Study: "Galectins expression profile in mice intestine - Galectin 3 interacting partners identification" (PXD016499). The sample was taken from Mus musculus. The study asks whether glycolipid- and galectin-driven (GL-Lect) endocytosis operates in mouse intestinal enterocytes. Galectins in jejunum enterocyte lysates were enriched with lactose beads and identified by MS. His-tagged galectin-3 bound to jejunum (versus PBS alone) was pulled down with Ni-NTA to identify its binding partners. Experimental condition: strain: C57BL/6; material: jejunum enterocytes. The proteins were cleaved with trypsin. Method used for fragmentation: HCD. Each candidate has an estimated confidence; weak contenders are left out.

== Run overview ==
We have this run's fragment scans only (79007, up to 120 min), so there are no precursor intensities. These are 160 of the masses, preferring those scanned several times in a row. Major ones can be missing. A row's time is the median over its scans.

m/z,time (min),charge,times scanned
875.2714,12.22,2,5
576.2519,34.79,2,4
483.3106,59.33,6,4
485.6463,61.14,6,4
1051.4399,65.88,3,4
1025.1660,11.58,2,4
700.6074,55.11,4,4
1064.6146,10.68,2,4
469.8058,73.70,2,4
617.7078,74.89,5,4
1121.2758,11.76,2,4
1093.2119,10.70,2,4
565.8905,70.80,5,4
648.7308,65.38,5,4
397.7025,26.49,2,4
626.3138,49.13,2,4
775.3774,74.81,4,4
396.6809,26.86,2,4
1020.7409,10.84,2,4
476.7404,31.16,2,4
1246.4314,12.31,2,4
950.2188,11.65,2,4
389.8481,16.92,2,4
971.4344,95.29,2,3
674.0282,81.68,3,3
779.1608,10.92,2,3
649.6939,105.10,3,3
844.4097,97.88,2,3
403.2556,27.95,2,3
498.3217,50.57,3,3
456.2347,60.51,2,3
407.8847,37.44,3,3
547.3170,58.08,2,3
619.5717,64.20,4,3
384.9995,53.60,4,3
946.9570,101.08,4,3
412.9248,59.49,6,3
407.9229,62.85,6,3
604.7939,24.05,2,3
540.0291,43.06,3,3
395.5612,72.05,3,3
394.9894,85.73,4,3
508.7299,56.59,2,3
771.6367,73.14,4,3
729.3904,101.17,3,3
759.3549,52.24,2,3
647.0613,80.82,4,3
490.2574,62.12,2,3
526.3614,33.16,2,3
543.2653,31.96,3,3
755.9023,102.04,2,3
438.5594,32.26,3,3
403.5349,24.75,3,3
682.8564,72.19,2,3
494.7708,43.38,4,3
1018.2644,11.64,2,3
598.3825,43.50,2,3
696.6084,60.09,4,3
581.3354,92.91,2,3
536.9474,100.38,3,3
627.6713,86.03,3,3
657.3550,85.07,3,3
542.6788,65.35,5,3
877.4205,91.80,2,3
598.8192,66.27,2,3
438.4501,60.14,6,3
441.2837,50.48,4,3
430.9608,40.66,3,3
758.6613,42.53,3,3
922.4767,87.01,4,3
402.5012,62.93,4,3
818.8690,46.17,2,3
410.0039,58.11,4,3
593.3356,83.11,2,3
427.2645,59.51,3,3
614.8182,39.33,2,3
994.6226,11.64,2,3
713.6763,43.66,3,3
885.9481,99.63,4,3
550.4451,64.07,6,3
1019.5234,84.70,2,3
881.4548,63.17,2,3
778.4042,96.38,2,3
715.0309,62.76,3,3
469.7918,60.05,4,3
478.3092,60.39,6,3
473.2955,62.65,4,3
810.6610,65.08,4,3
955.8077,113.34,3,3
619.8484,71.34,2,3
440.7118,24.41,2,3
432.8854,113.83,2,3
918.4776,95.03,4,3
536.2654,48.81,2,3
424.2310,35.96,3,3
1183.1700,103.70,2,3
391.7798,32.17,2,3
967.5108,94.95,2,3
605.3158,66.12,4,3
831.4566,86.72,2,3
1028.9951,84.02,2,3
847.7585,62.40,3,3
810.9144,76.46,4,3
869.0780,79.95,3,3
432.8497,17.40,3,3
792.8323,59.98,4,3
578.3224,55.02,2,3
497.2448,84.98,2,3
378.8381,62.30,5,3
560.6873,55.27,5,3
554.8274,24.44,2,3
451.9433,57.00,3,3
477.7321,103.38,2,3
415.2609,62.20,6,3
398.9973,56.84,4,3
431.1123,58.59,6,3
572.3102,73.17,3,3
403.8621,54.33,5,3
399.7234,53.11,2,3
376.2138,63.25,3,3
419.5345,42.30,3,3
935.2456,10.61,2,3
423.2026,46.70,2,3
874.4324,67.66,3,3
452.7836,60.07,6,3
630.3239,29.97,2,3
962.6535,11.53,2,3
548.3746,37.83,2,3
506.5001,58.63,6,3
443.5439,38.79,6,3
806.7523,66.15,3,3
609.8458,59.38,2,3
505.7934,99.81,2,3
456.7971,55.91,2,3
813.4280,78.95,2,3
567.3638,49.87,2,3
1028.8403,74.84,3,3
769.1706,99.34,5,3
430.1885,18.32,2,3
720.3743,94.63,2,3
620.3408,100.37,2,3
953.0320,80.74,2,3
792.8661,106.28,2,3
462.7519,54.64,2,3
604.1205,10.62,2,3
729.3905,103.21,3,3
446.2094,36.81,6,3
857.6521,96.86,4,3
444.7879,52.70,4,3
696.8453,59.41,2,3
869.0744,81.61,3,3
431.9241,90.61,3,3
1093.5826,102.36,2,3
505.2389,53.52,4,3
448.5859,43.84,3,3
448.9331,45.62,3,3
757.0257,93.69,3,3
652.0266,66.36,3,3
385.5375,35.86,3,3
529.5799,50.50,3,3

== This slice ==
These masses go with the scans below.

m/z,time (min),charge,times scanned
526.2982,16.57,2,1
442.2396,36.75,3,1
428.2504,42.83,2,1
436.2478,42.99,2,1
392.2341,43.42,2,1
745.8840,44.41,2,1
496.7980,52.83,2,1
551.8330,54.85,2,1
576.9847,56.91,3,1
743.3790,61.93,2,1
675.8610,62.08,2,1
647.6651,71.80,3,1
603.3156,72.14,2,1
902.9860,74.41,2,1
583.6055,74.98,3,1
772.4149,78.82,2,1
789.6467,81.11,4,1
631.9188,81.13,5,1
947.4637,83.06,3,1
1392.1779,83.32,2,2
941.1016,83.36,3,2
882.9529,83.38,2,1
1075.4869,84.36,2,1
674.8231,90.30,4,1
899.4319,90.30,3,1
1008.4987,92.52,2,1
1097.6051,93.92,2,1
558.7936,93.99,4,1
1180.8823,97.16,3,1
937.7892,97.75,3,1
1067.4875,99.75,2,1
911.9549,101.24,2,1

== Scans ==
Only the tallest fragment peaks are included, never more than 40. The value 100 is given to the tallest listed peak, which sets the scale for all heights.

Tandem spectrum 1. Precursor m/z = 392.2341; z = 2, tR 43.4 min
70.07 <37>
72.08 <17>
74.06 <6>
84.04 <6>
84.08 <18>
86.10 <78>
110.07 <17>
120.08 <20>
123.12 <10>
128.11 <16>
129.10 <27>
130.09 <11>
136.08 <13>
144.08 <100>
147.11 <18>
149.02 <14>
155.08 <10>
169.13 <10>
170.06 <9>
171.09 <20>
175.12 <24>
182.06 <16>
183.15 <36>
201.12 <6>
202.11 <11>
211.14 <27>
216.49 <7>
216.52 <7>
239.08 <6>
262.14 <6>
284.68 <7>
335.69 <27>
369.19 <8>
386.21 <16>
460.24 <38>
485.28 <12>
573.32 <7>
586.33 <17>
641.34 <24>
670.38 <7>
First choice: LPLPTDK, 0.99
Peak assignments: [(86.10, "imm(L/I)"), (460.24, "y4"), (70.07, "imm(P)"), (183.15, "a2"), (211.14, "b2"), (129.10, "y1-H2O"), (335.69, "y6^2"), (84.08, "imm(K-NH3)"), (147.11, "y1"), (130.09, "y1-NH3"), (573.32, "y5"), (670.38, "y6"), (262.14, "y2"), (74.06, "imm(T)")]

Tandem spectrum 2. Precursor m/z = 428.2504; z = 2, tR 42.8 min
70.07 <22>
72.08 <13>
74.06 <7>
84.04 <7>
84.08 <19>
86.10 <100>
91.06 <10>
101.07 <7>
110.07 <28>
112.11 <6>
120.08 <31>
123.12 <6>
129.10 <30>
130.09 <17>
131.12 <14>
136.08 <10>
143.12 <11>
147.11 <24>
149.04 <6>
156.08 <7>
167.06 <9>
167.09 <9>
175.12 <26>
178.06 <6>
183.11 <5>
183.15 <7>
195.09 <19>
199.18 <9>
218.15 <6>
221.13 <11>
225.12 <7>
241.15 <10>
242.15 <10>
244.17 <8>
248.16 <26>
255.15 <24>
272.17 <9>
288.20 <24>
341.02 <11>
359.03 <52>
First choice: (+26.02)-LEQQLAK, 0.30; else none of these, 0.70
Peak assignments: [(86.10, "imm(L/I)"), (129.10, "y1-H2O"), (147.11, "y1"), (84.08, "imm(K-NH3)"), (130.09, "y1-NH3"), (241.15, "a2"), (101.07, "imm(Q)"), (84.04, "imm(E-H2O)"), (218.15, "y2"), (112.11, "a1")]

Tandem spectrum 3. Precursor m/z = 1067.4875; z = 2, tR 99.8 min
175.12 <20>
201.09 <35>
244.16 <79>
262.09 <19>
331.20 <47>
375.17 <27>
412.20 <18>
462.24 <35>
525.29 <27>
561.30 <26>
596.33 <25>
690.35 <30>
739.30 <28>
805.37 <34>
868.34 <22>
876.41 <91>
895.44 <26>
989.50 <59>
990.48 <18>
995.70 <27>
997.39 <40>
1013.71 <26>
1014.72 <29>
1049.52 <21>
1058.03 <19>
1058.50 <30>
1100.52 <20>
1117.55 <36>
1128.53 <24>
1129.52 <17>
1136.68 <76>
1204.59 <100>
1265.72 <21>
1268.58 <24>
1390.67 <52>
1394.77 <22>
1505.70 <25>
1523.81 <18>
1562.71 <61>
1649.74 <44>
First choice: AELGNSGDWSQIADEVMSPK, 0.99
Peak assignments: [(1204.59, "y11"), (876.41, "y8"), (244.16, "y2"), (1562.71, "y14"), (989.50, "y9"), (1390.67, "y12"), (331.20, "y3"), (1649.74, "y15"), (1117.55, "y10"), (462.24, "y4"), (201.09, "b2"), (805.37, "y7"), (690.35, "y6"), (561.30, "y5"), (1505.70, "y13"), (1100.52, "y10-NH3")]

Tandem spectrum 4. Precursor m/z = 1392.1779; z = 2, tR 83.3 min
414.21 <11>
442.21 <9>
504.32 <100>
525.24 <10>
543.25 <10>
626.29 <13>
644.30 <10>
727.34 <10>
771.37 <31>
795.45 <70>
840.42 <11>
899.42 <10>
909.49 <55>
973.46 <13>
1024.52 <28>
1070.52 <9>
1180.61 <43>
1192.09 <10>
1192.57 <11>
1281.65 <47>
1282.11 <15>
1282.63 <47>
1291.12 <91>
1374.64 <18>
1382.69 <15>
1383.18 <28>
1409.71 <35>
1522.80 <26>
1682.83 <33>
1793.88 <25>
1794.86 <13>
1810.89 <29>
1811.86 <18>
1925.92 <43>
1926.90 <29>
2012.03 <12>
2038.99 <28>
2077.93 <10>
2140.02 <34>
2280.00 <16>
First choice: TTPTGWTLDQC(+57.02)IQTGVDNPGHPFIK, 0.99
Peak assignments: [(504.32, "y4"), (1291.12, "y23^2"), (795.45, "y7"), (909.49, "y8"), (1281.65, "y12"), (1180.61, "y11"), (1925.92, "y17"), (1409.71, "y13"), (2140.02, "y19"), (1682.83, "y15"), (1810.89, "y16"), (1383.18, "parent-H2O^2"), (1024.52, "y9"), (2038.99, "y18"), (1522.80, "y14"), (1793.88, "y16-NH3"), (1374.64, "b12"), (1282.11, "y23-H2O^2"), (626.29, "b6-H2O"), (973.46, "b9"), (840.42, "b8-H2O"), (1192.09, "y21^2"), (644.30, "b6"), (543.25, "internal PTGWT"), (727.34, "b7-H2O"), (442.21, "internal PTGW"), (1070.52, "y19^2")]

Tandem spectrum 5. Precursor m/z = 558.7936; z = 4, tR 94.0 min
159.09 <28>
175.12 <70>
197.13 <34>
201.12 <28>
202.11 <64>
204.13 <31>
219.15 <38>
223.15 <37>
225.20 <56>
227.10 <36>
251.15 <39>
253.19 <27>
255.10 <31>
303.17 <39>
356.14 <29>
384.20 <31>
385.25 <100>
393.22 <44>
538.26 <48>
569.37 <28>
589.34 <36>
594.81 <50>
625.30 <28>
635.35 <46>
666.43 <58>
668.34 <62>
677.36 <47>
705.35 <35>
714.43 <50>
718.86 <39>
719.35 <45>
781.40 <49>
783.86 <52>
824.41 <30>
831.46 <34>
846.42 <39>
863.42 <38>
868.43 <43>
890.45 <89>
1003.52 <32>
First choice: VFHLPTTTFIGGQEPALPLR plus a calcium ion in place of two protons (+37.947 Da), site not determined, 0.90
Peak assignments: [(385.25, "y3"), (175.12, "y1"), (668.34, "y12^2"), (666.43, "y6"), (783.86, "b14^2"), (594.81, "y11^2"), (538.26, "y10^2"), (719.35, "y13^2 13C"), (868.43, "y16^2"), (718.86, "y13^2"), (219.15, "a2"), (384.20, "b3"), (569.37, "y5")]

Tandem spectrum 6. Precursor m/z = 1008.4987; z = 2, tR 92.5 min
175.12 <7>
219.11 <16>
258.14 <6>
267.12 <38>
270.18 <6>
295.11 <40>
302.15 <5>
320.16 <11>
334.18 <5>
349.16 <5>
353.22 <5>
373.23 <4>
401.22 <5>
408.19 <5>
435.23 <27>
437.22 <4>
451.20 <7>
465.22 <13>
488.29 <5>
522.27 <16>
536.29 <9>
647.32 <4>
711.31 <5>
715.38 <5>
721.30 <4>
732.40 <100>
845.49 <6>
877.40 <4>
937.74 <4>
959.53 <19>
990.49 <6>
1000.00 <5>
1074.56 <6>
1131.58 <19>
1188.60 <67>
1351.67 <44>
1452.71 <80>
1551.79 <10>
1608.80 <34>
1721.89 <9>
First choice: YMIGVTYGGDNIPLSPYR, 0.99
Peak assignments: [(732.40, "y6"), (1452.71, "y13"), (1188.60, "y11"), (1351.67, "y12"), (295.11, "b2"), (267.12, "a2"), (1608.80, "y15"), (435.23, "y3"), (959.53, "y8"), (1131.58, "y10"), (522.27, "y4"), (465.22, "b4"), (1551.79, "y14"), (1721.89, "y16"), (175.12, "y1"), (1074.56, "y9"), (270.18, "internal IGV"), (845.49, "y7"), (258.14, "internal GVT"), (715.38, "y6-NH3"), (302.15, "internal MIG"), (408.19, "b3"), (401.22, "internal MIGV"), (647.32, "b6-H2O"), (437.22, "a4")]

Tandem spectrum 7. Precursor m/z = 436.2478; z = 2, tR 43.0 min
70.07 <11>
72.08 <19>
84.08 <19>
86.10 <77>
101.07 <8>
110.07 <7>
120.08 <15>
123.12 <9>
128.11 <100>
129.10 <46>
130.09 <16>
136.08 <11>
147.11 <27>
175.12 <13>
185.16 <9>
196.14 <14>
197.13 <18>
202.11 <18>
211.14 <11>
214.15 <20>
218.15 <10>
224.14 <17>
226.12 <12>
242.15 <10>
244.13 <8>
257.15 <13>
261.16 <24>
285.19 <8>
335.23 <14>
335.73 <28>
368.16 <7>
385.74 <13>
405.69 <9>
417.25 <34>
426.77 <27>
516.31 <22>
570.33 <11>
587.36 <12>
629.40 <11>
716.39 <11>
First choice: (+42.01)-LEQQLAK, 0.75; else none of these, 0.25
Peak assignments: [(128.11, "a1"), (86.10, "imm(L/I)"), (129.10, "y1-H2O"), (147.11, "y1"), (84.08, "imm(K-NH3)"), (130.09, "y1-NH3"), (257.15, "a2"), (587.36, "y5"), (570.33, "y5-NH3"), (716.39, "y6"), (218.15, "y2"), (101.07, "imm(Q)")]

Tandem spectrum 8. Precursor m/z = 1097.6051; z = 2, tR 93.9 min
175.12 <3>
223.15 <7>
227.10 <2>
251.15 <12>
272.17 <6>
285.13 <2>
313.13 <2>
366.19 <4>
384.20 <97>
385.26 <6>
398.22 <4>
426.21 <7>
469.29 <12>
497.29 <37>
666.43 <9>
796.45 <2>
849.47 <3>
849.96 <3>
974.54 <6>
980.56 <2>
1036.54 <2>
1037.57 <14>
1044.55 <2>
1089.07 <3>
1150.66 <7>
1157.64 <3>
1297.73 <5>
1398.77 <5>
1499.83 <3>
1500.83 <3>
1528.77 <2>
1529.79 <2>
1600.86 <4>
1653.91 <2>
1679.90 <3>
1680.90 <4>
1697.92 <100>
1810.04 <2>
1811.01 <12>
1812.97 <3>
Relative to scan 5, this peptide measures about 37.95 Da lighter. Recurring here: scan 5's b3, y1, y3 and y6. Moved by the same mass, divided by the ion's charge: scan 5's y16^2 to 849.47.
First choice: VFHLPTTTFIGGQEPALPLR, 0.98
Peak assignments: [(1697.92, "y16"), (384.20, "b3"), (497.29, "b4"), (1037.57, "y10"), (251.15, "internal HL"), (469.29, "a4"), (1811.01, "y17"), (666.43, "y6"), (223.15, "internal HL-CO"), (1150.66, "y11"), (385.26, "y3"), (974.54, "y18^2"), (1398.77, "y13"), (1297.73, "y12"), (366.19, "b3-H2O"), (398.22, "internal FHL"), (1680.90, "y16-NH3"), (1600.86, "y15"), (849.96, "y16^2 13C"), (1500.83, "y14 13C"), (1679.90, "y16-H2O"), (1499.83, "y14"), (1157.64, "b10"), (849.47, "y16^2"), (175.12, "y1"), (980.56, "y9"), (1044.55, "b9"), (227.10, "internal EP"), (1528.77, "b14"), (285.13, "internal FH")]

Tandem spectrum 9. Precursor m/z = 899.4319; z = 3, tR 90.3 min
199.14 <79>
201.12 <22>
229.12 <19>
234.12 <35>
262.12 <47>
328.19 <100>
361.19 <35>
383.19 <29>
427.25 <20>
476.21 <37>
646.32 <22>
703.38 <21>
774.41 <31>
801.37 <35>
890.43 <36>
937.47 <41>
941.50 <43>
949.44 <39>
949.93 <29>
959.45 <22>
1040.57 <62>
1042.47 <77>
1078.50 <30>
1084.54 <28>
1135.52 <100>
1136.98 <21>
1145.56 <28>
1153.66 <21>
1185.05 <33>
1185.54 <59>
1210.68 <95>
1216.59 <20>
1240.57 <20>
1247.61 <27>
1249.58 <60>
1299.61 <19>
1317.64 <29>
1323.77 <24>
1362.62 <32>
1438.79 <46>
First choice: VVEVWWDEYKDYFYASRPESK, 0.90
Peak assignments: [(1135.52, "y17^2"), (328.19, "b3"), (199.14, "b2"), (1042.47, "y16^2"), (1249.58, "y19^2"), (1185.54, "y18^2 13C"), (937.47, "y8"), (949.44, "y15^2"), (1185.05, "y18^2"), (1362.62, "y11"), (774.41, "y7"), (1084.54, "y9"), (1247.61, "y10"), (201.12, "internal VE-CO"), (703.38, "y6"), (1240.57, "y19-H2O^2"), (427.25, "b4"), (229.12, "internal VE")]
Likely co-fragmented peptide: NFVDIGIVTSIEINHK, charge 2, m/z 899.99; its peaks: b2 262.12, b3 361.19, b4 476.21, b6 646.32, y8 941.50, y9 1040.57, y10 1153.66, y11 1210.68, y12 1323.77, y13 1438.79

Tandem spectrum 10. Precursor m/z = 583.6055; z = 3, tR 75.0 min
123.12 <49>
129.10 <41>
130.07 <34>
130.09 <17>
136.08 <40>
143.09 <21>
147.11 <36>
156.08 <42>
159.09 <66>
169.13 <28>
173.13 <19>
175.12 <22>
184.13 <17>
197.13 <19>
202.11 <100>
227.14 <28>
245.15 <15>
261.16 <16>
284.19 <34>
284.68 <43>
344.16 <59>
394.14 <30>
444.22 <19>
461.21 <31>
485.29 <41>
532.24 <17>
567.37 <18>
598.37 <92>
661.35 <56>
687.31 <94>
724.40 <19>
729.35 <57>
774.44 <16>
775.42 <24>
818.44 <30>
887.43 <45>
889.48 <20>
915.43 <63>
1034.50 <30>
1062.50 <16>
First choice: LRDGETGWFPESFAH, 0.85; else none of these, 0.15
Peak assignments: [(687.31, "y6"), (159.09, "imm(W)"), (915.43, "b8"), (344.16, "y6^2"), (729.35, "b7"), (887.43, "a8"), (156.08, "y1"), (461.21, "y4"), (1034.50, "a9"), (532.24, "internal PESFA"), (1062.50, "b9")]

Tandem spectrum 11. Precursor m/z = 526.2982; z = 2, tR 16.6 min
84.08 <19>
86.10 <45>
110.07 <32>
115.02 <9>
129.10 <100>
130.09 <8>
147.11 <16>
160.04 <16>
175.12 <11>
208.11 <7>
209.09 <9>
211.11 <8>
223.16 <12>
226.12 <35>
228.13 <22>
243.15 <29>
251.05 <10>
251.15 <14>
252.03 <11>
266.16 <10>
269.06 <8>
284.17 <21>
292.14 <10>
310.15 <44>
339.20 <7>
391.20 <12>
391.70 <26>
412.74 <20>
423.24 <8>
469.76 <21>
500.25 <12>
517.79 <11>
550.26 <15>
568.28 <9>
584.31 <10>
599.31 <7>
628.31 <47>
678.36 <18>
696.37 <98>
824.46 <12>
First choice: INKPVSEHK, 0.99
Peak assignments: [(129.10, "y1-H2O"), (696.37, "y6"), (86.10, "imm(L/I)"), (110.07, "imm(H)"), (243.15, "internal NK"), (228.13, "b2"), (469.76, "y8^2"), (284.17, "y2"), (412.74, "y7^2"), (84.08, "imm(K-NH3)"), (678.36, "y6-H2O"), (147.11, "y1"), (550.26, "internal PVSEH"), (824.46, "y7"), (500.25, "y4"), (266.16, "y2-H2O"), (130.09, "y1-NH3"), (211.11, "b2-NH3"), (599.31, "y5"), (339.20, "b3-NH3")]

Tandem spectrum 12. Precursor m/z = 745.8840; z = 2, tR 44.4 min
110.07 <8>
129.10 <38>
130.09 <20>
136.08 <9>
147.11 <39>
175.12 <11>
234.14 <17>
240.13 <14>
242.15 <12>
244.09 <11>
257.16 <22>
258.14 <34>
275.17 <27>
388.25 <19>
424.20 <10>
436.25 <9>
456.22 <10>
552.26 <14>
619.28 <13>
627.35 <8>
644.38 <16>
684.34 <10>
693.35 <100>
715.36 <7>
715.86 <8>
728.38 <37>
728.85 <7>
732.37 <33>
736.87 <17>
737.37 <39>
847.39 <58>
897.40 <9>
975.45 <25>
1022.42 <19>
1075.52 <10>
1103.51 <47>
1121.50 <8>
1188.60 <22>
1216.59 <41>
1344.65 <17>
First choice: (+42.01)-RQEYLDQQLQK, 0.55; else none of these, 0.45
Peak assignments: [(847.39, "b6"), (1103.51, "b8"), (1216.59, "b9"), (147.11, "y1"), (737.37, "parent-NH3^2"), (129.10, "y1-H2O"), (258.14, "y2-NH3"), (732.37, "b5"), (275.17, "y2"), (975.45, "b7"), (1188.60, "a9"), (257.16, "y2-H2O"), (130.09, "y1-NH3"), (388.25, "y3"), (736.87, "parent-H2O^2"), (1344.65, "b10"), (552.26, "b8^2"), (619.28, "b4"), (242.15, "internal QL"), (244.09, "internal DQ"), (456.22, "b3"), (1075.52, "a8"), (424.20, "b6^2"), (136.08, "imm(Y)"), (627.35, "y5-NH3")]

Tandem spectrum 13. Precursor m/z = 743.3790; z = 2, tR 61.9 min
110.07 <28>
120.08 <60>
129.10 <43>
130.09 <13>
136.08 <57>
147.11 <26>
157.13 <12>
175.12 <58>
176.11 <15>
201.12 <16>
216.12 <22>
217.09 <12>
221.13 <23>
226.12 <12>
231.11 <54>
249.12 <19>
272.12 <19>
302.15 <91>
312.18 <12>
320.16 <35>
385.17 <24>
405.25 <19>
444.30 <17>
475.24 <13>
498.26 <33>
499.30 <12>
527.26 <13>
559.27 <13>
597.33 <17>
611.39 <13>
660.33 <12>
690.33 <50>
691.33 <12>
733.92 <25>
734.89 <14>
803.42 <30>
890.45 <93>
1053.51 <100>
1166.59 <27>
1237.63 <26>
First choice: FTALYSLSQYHR, 0.98
Peak assignments: [(1053.51, "y8"), (890.45, "y7"), (302.15, "b3-H2O"), (120.08, "imm(F)"), (175.12, "y1"), (136.08, "imm(Y)"), (231.11, "b2-H2O"), (690.33, "y5"), (320.16, "b3"), (803.42, "y6"), (110.07, "imm(H)"), (1166.59, "y9"), (1237.63, "y10"), (221.13, "a2"), (249.12, "b2"), (201.12, "internal SL"), (475.24, "y3"), (527.26, "y8^2"), (312.18, "y2")]

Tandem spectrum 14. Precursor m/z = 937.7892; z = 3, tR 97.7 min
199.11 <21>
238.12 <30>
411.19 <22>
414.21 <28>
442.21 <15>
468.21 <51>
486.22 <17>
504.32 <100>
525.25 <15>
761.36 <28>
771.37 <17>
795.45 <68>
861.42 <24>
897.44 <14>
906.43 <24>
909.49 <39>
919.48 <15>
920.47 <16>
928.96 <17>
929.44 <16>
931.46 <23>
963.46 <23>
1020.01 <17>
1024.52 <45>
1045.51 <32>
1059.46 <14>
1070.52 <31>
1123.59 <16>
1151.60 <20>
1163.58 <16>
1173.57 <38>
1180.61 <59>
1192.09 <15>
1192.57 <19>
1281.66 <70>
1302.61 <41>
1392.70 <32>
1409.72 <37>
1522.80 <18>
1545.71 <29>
Against scan 4, the neutral mass is about 28.00 Da heavier. Recurring here: that scan's y8, y9, y11, y12, y13, y14, y19^2 and y21^2.
First choice: (+27.99)-TTPTGWTLDQC(+57.02)IQTGVDNPGHPFIK, 0.85; else none of these, 0.15
Peak assignments: [(504.32, "y4"), (1281.66, "y12"), (795.45, "y7"), (1180.61, "y11"), (468.21, "b5-H2O"), (1024.52, "y9"), (909.49, "y8"), (1409.72, "y13"), (1392.70, "y13-NH3"), (1070.52, "y19^2"), (963.46, "y17^2"), (411.19, "b4-H2O"), (199.11, "internal TP"), (1522.80, "y14"), (486.22, "b5"), (1020.01, "y18^2"), (1163.58, "y20^2"), (1123.59, "y10"), (1192.09, "y21^2"), (442.21, "internal PTGW"), (897.44, "y16-NH3^2")]

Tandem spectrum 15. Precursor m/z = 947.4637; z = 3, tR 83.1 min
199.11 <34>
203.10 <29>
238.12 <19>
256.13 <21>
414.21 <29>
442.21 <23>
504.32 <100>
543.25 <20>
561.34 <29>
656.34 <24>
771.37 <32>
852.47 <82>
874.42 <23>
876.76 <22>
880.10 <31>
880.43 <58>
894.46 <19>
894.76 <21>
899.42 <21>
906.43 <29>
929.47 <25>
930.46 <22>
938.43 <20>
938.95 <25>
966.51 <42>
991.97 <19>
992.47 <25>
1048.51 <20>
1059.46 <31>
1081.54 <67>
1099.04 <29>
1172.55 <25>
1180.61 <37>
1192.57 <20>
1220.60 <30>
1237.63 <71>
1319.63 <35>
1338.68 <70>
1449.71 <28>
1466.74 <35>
Compared with scan 4, this peptide measures about 57.03 Da heavier. The peaks in common include that scan's y4. Shifted by that mass: that scan's y7 to 852.47, y8 to 966.51, y9 to 1081.54, y11 to 1237.63, y12 to 1338.68.
First choice: TTPTGWTLDQC(+57.02)IQTGVDNPGH(+57.02)PFIK, 0.70; else none of these, 0.30
Peak assignments: [(504.32, "y4"), (852.47, "y7"), (1237.63, "y11"), (1338.68, "y12"), (1081.54, "y9"), (966.51, "y8"), (1180.61, "y10"), (1319.63, "y23^2"), (1466.74, "y13"), (199.11, "internal TP"), (1220.60, "y21^2"), (1099.04, "y19^2"), (203.10, "b2"), (1449.71, "y13-NH3"), (992.47, "y17^2 13C"), (656.34, "internal PTGWTL"), (442.21, "internal PTGW"), (256.13, "internal PTG"), (1048.51, "y18^2"), (543.25, "internal PTGWT"), (238.12, "internal PTG-H2O"), (991.97, "y17^2")]

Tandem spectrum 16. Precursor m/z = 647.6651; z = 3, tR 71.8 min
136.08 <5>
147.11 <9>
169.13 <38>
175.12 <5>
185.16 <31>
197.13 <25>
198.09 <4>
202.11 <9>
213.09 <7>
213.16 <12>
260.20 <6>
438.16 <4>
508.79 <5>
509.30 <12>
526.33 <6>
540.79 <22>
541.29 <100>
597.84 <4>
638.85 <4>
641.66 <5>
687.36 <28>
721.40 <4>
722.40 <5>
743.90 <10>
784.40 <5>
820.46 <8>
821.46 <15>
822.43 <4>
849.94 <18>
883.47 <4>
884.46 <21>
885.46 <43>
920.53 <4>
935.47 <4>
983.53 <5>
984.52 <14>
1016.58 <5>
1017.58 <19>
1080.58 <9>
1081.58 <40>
First choice: QNPDIPQLEPSDYLRR, 0.90
Peak assignments: [(687.36, "y11^2"), (849.94, "y14^2"), (743.90, "y12^2"), (641.66, "parent-H2O^3"), (136.08, "imm(Y)"), (175.12, "y1"), (722.40, "y5"), (638.85, "y10^2"), (438.16, "b4-NH3")]
Likely co-fragmented peptide: VLPVYM(+15.99)NSLLK, charge 2, m/z 646.87; its peaks: y1 147.11, b2 213.16, y2 260.20, y6 721.40, y7 884.46, y8 983.53, y9 1080.58

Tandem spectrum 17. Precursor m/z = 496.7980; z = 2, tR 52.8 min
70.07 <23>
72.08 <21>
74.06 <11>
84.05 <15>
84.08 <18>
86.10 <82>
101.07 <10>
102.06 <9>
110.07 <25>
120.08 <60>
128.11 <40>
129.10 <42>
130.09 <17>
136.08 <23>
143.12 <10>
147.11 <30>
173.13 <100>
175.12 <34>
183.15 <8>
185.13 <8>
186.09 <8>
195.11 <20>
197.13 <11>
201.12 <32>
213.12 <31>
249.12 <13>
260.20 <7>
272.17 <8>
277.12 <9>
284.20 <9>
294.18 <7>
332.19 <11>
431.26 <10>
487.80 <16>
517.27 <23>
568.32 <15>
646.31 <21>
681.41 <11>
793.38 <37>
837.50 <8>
First choice: (+42.01)-LGVLHVGQK, 0.85; else none of these, 0.15
Peak assignments: [(86.10, "imm(L/I)"), (129.10, "y1-H2O"), (128.11, "a1"), (213.12, "b2"), (147.11, "y1"), (110.07, "imm(H)"), (72.08, "imm(V)"), (195.11, "b2-H2O"), (84.08, "imm(K-NH3)"), (130.09, "y1-NH3"), (487.80, "parent-H2O^2"), (84.05, "imm(Q-NH3)"), (568.32, "y5"), (681.41, "y6"), (332.19, "y3"), (431.26, "y4"), (101.07, "imm(Q)"), (284.20, "a3"), (186.09, "internal GQ"), (837.50, "y8"), (185.13, "a2"), (294.18, "b3-H2O")]

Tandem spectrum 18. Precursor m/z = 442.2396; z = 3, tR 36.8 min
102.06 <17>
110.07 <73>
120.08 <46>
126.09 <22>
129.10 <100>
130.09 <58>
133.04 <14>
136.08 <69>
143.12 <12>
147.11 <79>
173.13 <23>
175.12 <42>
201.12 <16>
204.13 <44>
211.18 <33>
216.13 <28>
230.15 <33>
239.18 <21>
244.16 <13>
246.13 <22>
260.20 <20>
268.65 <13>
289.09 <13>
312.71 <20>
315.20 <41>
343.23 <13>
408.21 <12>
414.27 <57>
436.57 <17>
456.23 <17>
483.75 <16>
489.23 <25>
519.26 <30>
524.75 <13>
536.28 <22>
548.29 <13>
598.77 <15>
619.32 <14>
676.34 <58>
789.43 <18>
First choice: (+42.01)-KEVHLGAC(+57.02)GALK, 0.80; else none of these, 0.20
Peak assignments: [(129.10, "y1-H2O"), (147.11, "y1"), (110.07, "imm(H)"), (676.34, "y7"), (130.09, "y1-NH3"), (519.26, "b4-NH3"), (489.23, "b9-NH3^2"), (536.28, "b4"), (260.20, "y2"), (789.43, "y8"), (102.06, "imm(E)"), (436.57, "parent-NH3^3"), (133.04, "imm(C(cam))"), (619.32, "y6"), (524.75, "b10-NH3^2"), (268.65, "b4^2"), (548.29, "y5"), (289.09, "internal GAC(+57.02)"), (143.12, "a1")]

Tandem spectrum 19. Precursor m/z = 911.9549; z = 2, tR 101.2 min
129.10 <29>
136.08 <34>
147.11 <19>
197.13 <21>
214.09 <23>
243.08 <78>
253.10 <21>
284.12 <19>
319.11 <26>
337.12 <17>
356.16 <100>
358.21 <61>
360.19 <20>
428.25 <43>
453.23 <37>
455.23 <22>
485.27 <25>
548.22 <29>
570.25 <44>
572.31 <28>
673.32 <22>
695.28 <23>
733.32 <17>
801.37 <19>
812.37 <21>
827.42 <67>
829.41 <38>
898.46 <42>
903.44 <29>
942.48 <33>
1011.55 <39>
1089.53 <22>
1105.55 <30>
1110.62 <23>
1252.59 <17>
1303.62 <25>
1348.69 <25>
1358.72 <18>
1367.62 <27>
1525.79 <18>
First choice: (+42.01)-FM(+15.99)QTFVLAPEGSVPNK, 0.85; else none of these, 0.15
Peak assignments: [(827.42, "y8"), (358.21, "y3"), (898.46, "y9"), (1011.55, "y10"), (129.10, "y1-H2O"), (903.44, "parent-NH3^2"), (548.22, "b4-H2O"), (319.11, "b2-H2O"), (695.28, "b5-H2O"), (1110.62, "y11"), (812.37, "b6"), (147.11, "y1"), (284.12, "internal PEG"), (1358.72, "y13"), (337.12, "b2")]

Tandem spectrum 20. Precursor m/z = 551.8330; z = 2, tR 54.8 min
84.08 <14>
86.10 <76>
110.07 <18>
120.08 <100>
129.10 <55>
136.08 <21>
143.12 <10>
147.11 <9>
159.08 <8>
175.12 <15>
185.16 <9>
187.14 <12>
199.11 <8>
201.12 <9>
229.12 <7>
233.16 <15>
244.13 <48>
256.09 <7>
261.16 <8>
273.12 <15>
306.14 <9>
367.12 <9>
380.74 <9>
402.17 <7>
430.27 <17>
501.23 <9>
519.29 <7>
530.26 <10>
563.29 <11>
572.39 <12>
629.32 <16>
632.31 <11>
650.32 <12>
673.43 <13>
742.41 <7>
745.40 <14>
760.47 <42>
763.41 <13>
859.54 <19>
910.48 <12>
First choice: SGVVSTGLKVR, 0.99
Peak assignments: [(86.10, "imm(L/I)"), (244.13, "b3"), (760.47, "y7"), (859.54, "y8"), (430.27, "y8^2"), (175.12, "y1"), (84.08, "imm(K-NH3)"), (673.43, "y6"), (572.39, "y5"), (380.74, "y7^2")]

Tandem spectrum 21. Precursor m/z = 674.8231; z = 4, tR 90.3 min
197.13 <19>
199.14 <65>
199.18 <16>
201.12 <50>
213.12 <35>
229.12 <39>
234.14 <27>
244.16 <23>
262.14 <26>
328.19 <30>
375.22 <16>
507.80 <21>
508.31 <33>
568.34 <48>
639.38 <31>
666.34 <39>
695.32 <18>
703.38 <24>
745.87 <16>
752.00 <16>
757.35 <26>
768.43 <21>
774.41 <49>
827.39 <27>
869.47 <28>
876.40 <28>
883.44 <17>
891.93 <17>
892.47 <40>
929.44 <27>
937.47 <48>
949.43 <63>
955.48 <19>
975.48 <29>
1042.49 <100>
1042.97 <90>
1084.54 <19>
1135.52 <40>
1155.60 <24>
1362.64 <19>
The same neutral mass as scan 9, in a different charge state and at about the same time. Shared peaks include that scan's y6, y7, y8, y9, y11, y15^2, y16^2 and y17^2.
First choice: VVEVWWDEYKDYFYASRPESK, 0.99
Peak assignments: [(1042.49, "y16^2"), (199.14, "b2"), (949.43, "y15^2"), (201.12, "internal VE-CO"), (774.41, "y7"), (937.47, "y8"), (1135.52, "y17^2"), (229.12, "internal VE"), (328.19, "b3"), (827.39, "y13^2"), (234.14, "y2"), (757.35, "y17^3"), (703.38, "y6"), (1084.54, "y9"), (1362.64, "y11"), (695.32, "y16^3"), (891.93, "y14^2"), (745.87, "y12^2")]

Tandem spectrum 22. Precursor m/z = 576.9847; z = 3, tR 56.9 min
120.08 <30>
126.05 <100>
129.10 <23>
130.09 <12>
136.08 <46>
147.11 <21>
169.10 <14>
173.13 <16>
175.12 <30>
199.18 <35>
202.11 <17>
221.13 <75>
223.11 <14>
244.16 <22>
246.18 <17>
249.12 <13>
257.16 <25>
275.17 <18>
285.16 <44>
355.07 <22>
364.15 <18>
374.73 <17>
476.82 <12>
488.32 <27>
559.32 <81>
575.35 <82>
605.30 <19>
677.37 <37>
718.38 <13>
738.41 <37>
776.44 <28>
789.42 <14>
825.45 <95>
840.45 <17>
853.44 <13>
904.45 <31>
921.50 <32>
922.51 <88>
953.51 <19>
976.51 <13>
First choice: LIQHANVQSYSSLIR, 0.99
Peak assignments: [(825.45, "y7"), (575.35, "y5"), (136.08, "imm(Y)"), (738.41, "y6"), (677.37, "b6"), (199.18, "a2"), (175.12, "y1"), (776.44, "b7"), (488.32, "y4"), (953.51, "y8")]
Likely co-fragmented peptide: TFDAIVM(+15.99)DPK, charge 2, m/z 576.78; its peaks: y1 147.11, y2 244.16, b2 249.12, b3 364.15, y5 605.30, y6 718.38, y8 904.45

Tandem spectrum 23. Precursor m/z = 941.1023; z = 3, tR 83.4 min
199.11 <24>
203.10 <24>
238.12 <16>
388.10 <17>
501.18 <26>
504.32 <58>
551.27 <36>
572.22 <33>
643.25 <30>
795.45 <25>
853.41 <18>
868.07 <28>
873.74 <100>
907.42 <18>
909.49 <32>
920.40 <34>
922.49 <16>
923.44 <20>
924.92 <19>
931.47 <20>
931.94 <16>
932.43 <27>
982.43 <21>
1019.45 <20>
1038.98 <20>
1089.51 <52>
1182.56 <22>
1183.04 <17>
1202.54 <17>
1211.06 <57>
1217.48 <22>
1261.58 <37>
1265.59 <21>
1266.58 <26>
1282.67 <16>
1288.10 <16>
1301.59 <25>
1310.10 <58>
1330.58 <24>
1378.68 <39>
First choice: TTPTGWTLDQC(+57.02)IQTGVDNPGHPFIK, carrying a calcium ion in place of two protons (+37.947 Da) at an undetermined site, 0.40; else none of these, 0.60
Peak assignments: [(873.74, "y23^3"), (504.32, "y4"), (1310.10, "y23^2"), (1211.06, "y21^2"), (1089.51, "y19^2"), (1261.58, "y22^2"), (909.49, "y8"), (795.45, "y7"), (1301.59, "y12-H2O"), (203.10, "b2"), (199.11, "internal TP"), (982.43, "y17^2"), (1038.98, "y18^2"), (924.92, "y16^2"), (907.42, "y24^3"), (1202.54, "y21-NH3^2")]

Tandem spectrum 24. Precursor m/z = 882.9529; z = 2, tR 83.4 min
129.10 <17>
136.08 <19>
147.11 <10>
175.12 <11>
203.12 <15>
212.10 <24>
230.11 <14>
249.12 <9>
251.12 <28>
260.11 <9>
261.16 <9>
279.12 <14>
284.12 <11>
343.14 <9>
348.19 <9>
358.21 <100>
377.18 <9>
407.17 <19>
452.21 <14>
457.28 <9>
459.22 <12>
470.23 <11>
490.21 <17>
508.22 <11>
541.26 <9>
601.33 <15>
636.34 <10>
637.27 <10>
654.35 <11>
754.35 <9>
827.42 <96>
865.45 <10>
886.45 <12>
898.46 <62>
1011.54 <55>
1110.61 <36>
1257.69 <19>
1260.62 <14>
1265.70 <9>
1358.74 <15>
Relative to scan 19, this peptide measures about 58.00 Da lighter. Recurring here: that scan's y1, y3, y8, y9, y10, y11 and y13. Moved by the same mass: that scan's b2 to 279.12, b6 to 754.35.
First choice: FMQTFVLAPEGSVPNK, 0.99
Peak assignments: [(358.21, "y3"), (827.42, "y8"), (898.46, "y9"), (1011.54, "y10"), (1110.61, "y11"), (251.12, "a2"), (212.10, "internal PN"), (407.17, "b3"), (1257.69, "y12"), (490.21, "b4-H2O"), (129.10, "y1-H2O"), (1358.74, "y13"), (601.33, "y6"), (279.12, "b2"), (230.11, "internal QT"), (284.12, "internal PEG"), (470.23, "internal PEGSV"), (508.22, "b4"), (637.27, "b5-H2O"), (147.11, "y1"), (348.19, "internal TFV"), (260.11, "internal MQ"), (754.35, "b6"), (377.18, "internal QTF"), (261.16, "y2"), (457.28, "y4"), (249.12, "internal TF")]

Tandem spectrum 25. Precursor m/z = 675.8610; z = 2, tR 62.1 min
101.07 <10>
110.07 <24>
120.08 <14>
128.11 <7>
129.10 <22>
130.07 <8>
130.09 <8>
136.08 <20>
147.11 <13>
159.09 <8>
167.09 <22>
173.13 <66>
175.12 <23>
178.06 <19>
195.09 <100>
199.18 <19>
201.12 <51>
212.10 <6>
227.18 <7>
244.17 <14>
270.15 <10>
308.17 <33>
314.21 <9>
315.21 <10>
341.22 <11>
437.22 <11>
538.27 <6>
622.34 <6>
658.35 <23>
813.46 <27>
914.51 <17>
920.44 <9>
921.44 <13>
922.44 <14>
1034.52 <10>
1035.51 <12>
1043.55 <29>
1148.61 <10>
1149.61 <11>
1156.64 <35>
First choice: GHLETPIWIER, 0.99
Peak assignments: [(195.09, "b2"), (1156.64, "y9"), (308.17, "b3"), (1043.55, "y8"), (813.46, "y6"), (110.07, "imm(H)"), (175.12, "y1"), (167.09, "a2"), (914.51, "y7"), (437.22, "b4"), (159.09, "imm(W)"), (538.27, "b5")]

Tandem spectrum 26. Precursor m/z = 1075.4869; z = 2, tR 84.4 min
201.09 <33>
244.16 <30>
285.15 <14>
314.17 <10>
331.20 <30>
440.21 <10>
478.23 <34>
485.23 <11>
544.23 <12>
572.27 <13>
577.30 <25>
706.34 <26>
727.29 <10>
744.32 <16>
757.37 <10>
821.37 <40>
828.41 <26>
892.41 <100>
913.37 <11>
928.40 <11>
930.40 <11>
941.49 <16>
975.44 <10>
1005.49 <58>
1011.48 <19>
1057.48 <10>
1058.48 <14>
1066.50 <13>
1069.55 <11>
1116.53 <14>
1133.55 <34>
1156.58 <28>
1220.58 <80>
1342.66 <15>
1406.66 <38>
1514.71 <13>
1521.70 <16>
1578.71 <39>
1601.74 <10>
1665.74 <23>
Relative to scan 3, this peptide measures about 16.00 Da heavier. Recurring here: scan 3's b2, y2 and y3. Moved by the same mass: that scan's y4 to 478.23, y5 to 577.30, y6 to 706.34, y7 to 821.37, y8 to 892.41.
First choice: AELGNSGDWSQIADEVM(+15.99)SPK, 0.99
Peak assignments: [(892.41, "y8"), (1220.58, "y11"), (1005.49, "y9"), (821.37, "y7"), (1578.71, "y14"), (1406.66, "y12"), (1133.55, "y10"), (478.23, "y4"), (201.09, "b2"), (244.16, "y2"), (331.20, "y3"), (1156.58, "y11-CH4SO"), (706.34, "y6"), (828.41, "y8-CH4SO"), (577.30, "y5"), (1665.74, "y15"), (941.49, "y9-CH4SO"), (744.32, "b8"), (1521.70, "y13"), (1342.66, "y12-CH4SO"), (1116.53, "y10-NH3"), (285.15, "internal LGN"), (572.27, "b6"), (1514.71, "y14-CH4SO"), (1069.55, "y10-CH4SO"), (485.23, "b5"), (930.40, "b9"), (913.37, "b9-NH3"), (757.37, "y7-CH4SO"), (975.44, "y18^2"), (1601.74, "y15-CH4SO"), (314.17, "b3"), (727.29, "b8-NH3")]

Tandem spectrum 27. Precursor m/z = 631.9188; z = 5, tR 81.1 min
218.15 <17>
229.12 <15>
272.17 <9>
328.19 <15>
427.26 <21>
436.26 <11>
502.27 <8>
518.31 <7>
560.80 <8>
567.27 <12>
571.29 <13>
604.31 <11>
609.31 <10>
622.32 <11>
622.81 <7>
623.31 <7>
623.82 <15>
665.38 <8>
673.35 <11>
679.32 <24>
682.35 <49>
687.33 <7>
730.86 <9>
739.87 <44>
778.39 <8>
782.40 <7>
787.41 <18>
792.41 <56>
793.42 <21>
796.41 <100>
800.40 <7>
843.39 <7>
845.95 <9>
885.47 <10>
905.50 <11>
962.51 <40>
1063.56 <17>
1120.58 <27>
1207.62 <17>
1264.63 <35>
First choice: RLFTFQFNNLGNNDINYIKDDTSHIR, 0.60; else none of these, 0.40
Peak assignments: [(1264.63, "b10-NH3"), (793.42, "b6"), (665.38, "b5"), (518.31, "b4"), (843.39, "y7")]

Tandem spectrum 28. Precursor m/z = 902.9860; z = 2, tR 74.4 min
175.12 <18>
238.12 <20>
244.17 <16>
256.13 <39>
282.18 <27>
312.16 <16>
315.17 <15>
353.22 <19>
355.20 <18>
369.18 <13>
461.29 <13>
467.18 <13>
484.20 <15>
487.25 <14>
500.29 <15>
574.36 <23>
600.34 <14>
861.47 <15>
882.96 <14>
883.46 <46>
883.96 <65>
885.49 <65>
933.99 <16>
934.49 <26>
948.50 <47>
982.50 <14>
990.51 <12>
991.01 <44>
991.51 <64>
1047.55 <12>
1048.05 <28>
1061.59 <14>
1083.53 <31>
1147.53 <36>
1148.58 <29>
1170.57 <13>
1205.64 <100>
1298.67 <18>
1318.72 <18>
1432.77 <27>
First choice: ATTVNIGSISTADGSALVK, 0.90
Peak assignments: [(1205.64, "y13"), (948.50, "y10"), (256.13, "b3-H2O"), (1432.77, "y15"), (574.36, "y6"), (1318.72, "y14"), (355.20, "b4-H2O"), (861.47, "y9"), (315.17, "internal TVN"), (487.25, "b5"), (600.34, "b6"), (1061.59, "y11")]
Likely co-fragmented peptide: APLAFASPPGC(+57.02)M(+15.99)VM(+15.99)VPK, charge 2, m/z 902.94; its peaks: y2 244.17, b3 282.18, b4 353.22, b5 500.29, y10 1147.53

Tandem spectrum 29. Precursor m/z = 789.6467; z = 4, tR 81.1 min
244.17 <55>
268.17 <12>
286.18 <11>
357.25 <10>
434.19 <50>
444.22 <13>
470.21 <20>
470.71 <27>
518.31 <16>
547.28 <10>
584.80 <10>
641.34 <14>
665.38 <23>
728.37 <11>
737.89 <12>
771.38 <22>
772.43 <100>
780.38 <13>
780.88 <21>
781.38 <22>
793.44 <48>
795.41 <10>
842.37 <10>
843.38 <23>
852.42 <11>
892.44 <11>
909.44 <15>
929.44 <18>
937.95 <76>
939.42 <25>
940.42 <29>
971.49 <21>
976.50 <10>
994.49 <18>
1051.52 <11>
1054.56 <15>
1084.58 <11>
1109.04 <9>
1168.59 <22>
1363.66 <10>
First choice: RLFTFQFNNLGNNDINYIKDDTSHIR, 0.99
Peak assignments: [(937.95, "y16^2"), (793.44, "b6"), (665.38, "b5"), (1168.59, "b9"), (971.49, "y8"), (929.44, "y16-NH3^2"), (994.49, "y17^2"), (518.31, "b4"), (909.44, "y15^2"), (1054.56, "b8"), (641.34, "b10^2"), (737.89, "y12^2"), (1084.58, "y9"), (728.37, "y6"), (1051.52, "y18^2"), (852.42, "y14^2"), (584.80, "b9^2")]

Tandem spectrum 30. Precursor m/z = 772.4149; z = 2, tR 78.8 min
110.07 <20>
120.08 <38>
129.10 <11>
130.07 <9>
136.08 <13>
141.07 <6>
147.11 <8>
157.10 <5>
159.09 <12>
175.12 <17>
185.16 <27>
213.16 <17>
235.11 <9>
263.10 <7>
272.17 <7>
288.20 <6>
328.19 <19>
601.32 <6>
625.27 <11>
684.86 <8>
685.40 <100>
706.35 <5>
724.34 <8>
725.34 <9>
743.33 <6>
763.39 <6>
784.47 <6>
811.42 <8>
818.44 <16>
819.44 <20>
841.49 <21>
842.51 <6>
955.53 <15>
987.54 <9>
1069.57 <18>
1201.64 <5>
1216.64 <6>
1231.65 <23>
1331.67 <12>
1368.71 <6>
First choice: VLDFNNGVPNSVLR, 0.99
Peak assignments: [(685.40, "y6"), (120.08, "imm(F)"), (185.16, "a2"), (841.49, "y8"), (328.19, "b3"), (1069.57, "y10"), (175.12, "y1"), (213.16, "b2"), (955.53, "y9"), (1331.67, "y12"), (129.10, "internal GV-CO"), (235.11, "internal DF-CO"), (263.10, "internal DF"), (1216.64, "y11"), (784.47, "y7"), (288.20, "y2"), (157.10, "internal GV")]

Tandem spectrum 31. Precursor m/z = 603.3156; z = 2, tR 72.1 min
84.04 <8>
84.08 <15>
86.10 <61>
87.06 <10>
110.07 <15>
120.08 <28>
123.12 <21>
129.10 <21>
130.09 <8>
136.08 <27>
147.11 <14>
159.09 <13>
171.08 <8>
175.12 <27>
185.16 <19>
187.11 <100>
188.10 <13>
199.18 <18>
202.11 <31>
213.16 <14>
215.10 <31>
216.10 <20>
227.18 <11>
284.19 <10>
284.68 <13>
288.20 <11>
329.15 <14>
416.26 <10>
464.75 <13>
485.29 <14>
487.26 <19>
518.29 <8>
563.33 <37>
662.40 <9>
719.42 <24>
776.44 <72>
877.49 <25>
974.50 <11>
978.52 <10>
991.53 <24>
First choice: DVNTGGVFQLR, 0.99
Peak assignments: [(187.11, "a2"), (776.44, "y7"), (86.10, "imm(L/I)"), (563.33, "y4"), (215.10, "b2"), (120.08, "imm(F)"), (175.12, "y1"), (877.49, "y8"), (991.53, "y9"), (719.42, "y6"), (216.10, "internal NT"), (487.26, "y9-H2O^2"), (329.15, "b3"), (188.10, "internal NT-CO"), (288.20, "y2"), (974.50, "y9-NH3"), (416.26, "y3"), (87.06, "imm(N)"), (662.40, "y5"), (84.04, "imm(Q-NH3)")]

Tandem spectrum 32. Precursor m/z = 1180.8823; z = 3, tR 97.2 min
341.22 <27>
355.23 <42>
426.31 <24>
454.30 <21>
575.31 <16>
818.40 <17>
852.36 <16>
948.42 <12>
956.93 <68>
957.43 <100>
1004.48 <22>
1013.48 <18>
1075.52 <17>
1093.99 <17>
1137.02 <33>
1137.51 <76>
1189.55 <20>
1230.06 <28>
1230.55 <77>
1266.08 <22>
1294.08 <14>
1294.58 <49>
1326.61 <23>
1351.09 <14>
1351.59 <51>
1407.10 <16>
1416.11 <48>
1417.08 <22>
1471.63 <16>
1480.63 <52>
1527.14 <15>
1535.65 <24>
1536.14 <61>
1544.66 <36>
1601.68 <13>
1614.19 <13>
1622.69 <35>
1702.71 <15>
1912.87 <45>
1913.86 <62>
First choice: AILGVQEENGAWSC(+57.02)LPLTC(+57.02)DHNAWNEAELSR, 0.99
Peak assignments: [(957.43, "y16^2 13C"), (1230.55, "y20^2 13C"), (956.93, "y16^2"), (1536.14, "y26-NH3^2 13C"), (1912.87, "y16"), (355.23, "b4"), (1137.02, "y19^2"), (1230.06, "y20^2"), (426.31, "a5"), (1535.65, "y26-NH3^2"), (1326.61, "y11"), (1004.48, "y8"), (454.30, "b5"), (1189.55, "y10"), (1013.48, "y17^2"), (818.40, "y7"), (1075.52, "y9"), (1407.10, "y24-NH3^2"), (575.31, "y5"), (1471.63, "y25-NH3^2"), (1702.71, "y14"), (1294.08, "y22^2"), (1351.09, "y23^2"), (1601.68, "y13"), (948.42, "y16-NH3^2")]

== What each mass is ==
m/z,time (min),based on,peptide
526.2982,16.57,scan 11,INKPVSEHK
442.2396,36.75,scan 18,(+42.01)-KEVHLGAC(+57.02)GALK (uncertain)
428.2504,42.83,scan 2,(+26.02)-LEQQLAK (only a guess)
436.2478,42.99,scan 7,(+42.01)-LEQQLAK (uncertain)
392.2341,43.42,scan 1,LPLPTDK
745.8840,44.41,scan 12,(+42.01)-RQEYLDQQLQK (uncertain)
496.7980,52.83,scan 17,(+42.01)-LGVLHVGQK
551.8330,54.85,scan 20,SGVVSTGLKVR
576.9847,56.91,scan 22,LIQHANVQSYSSLIR
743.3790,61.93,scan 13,FTALYSLSQYHR
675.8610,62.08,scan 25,GHLETPIWIER
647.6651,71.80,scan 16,QNPDIPQLEPSDYLRR
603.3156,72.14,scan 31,DVNTGGVFQLR
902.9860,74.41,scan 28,ATTVNIGSISTADGSALVK
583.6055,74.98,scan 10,LRDGETGWFPESFAH
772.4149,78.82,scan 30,VLDFNNGVPNSVLR
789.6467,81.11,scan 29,RLFTFQFNNLGNNDINYIKDDTSHIR
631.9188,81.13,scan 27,RLFTFQFNNLGNNDINYIKDDTSHIR (uncertain)
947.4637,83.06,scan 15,TTPTGWTLDQC(+57.02)IQTGVDNPGH(+57.02)PFIK (uncertain)
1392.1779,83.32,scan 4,TTPTGWTLDQC(+57.02)IQTGVDNPGHPFIK
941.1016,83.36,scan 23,TTPTGWTLDQC(+57.02)IQTGVDNPGHPFIK with a calcium ion in place of two protons (+37.947 Da); the site is not settled (only a guess)
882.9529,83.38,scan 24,FMQTFVLAPEGSVPNK
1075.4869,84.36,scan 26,AELGNSGDWSQIADEVM(+15.99)SPK
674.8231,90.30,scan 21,VVEVWWDEYKDYFYASRPESK
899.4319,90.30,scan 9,VVEVWWDEYKDYFYASRPESK
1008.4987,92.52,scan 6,YMIGVTYGGDNIPLSPYR
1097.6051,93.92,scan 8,VFHLPTTTFIGGQEPALPLR
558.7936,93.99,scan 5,"VFHLPTTTFIGGQEPALPLR and a calcium ion in place of two protons (+37.947 Da), position not fixed by the fragments"
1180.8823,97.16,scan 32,AILGVQEENGAWSC(+57.02)LPLTC(+57.02)DHNAWNEAELSR
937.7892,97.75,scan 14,(+27.99)-TTPTGWTLDQC(+57.02)IQTGVDNPGHPFIK
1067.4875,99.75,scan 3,AELGNSGDWSQIADEVMSPK
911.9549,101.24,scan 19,(+42.01)-FM(+15.99)QTFVLAPEGSVPNK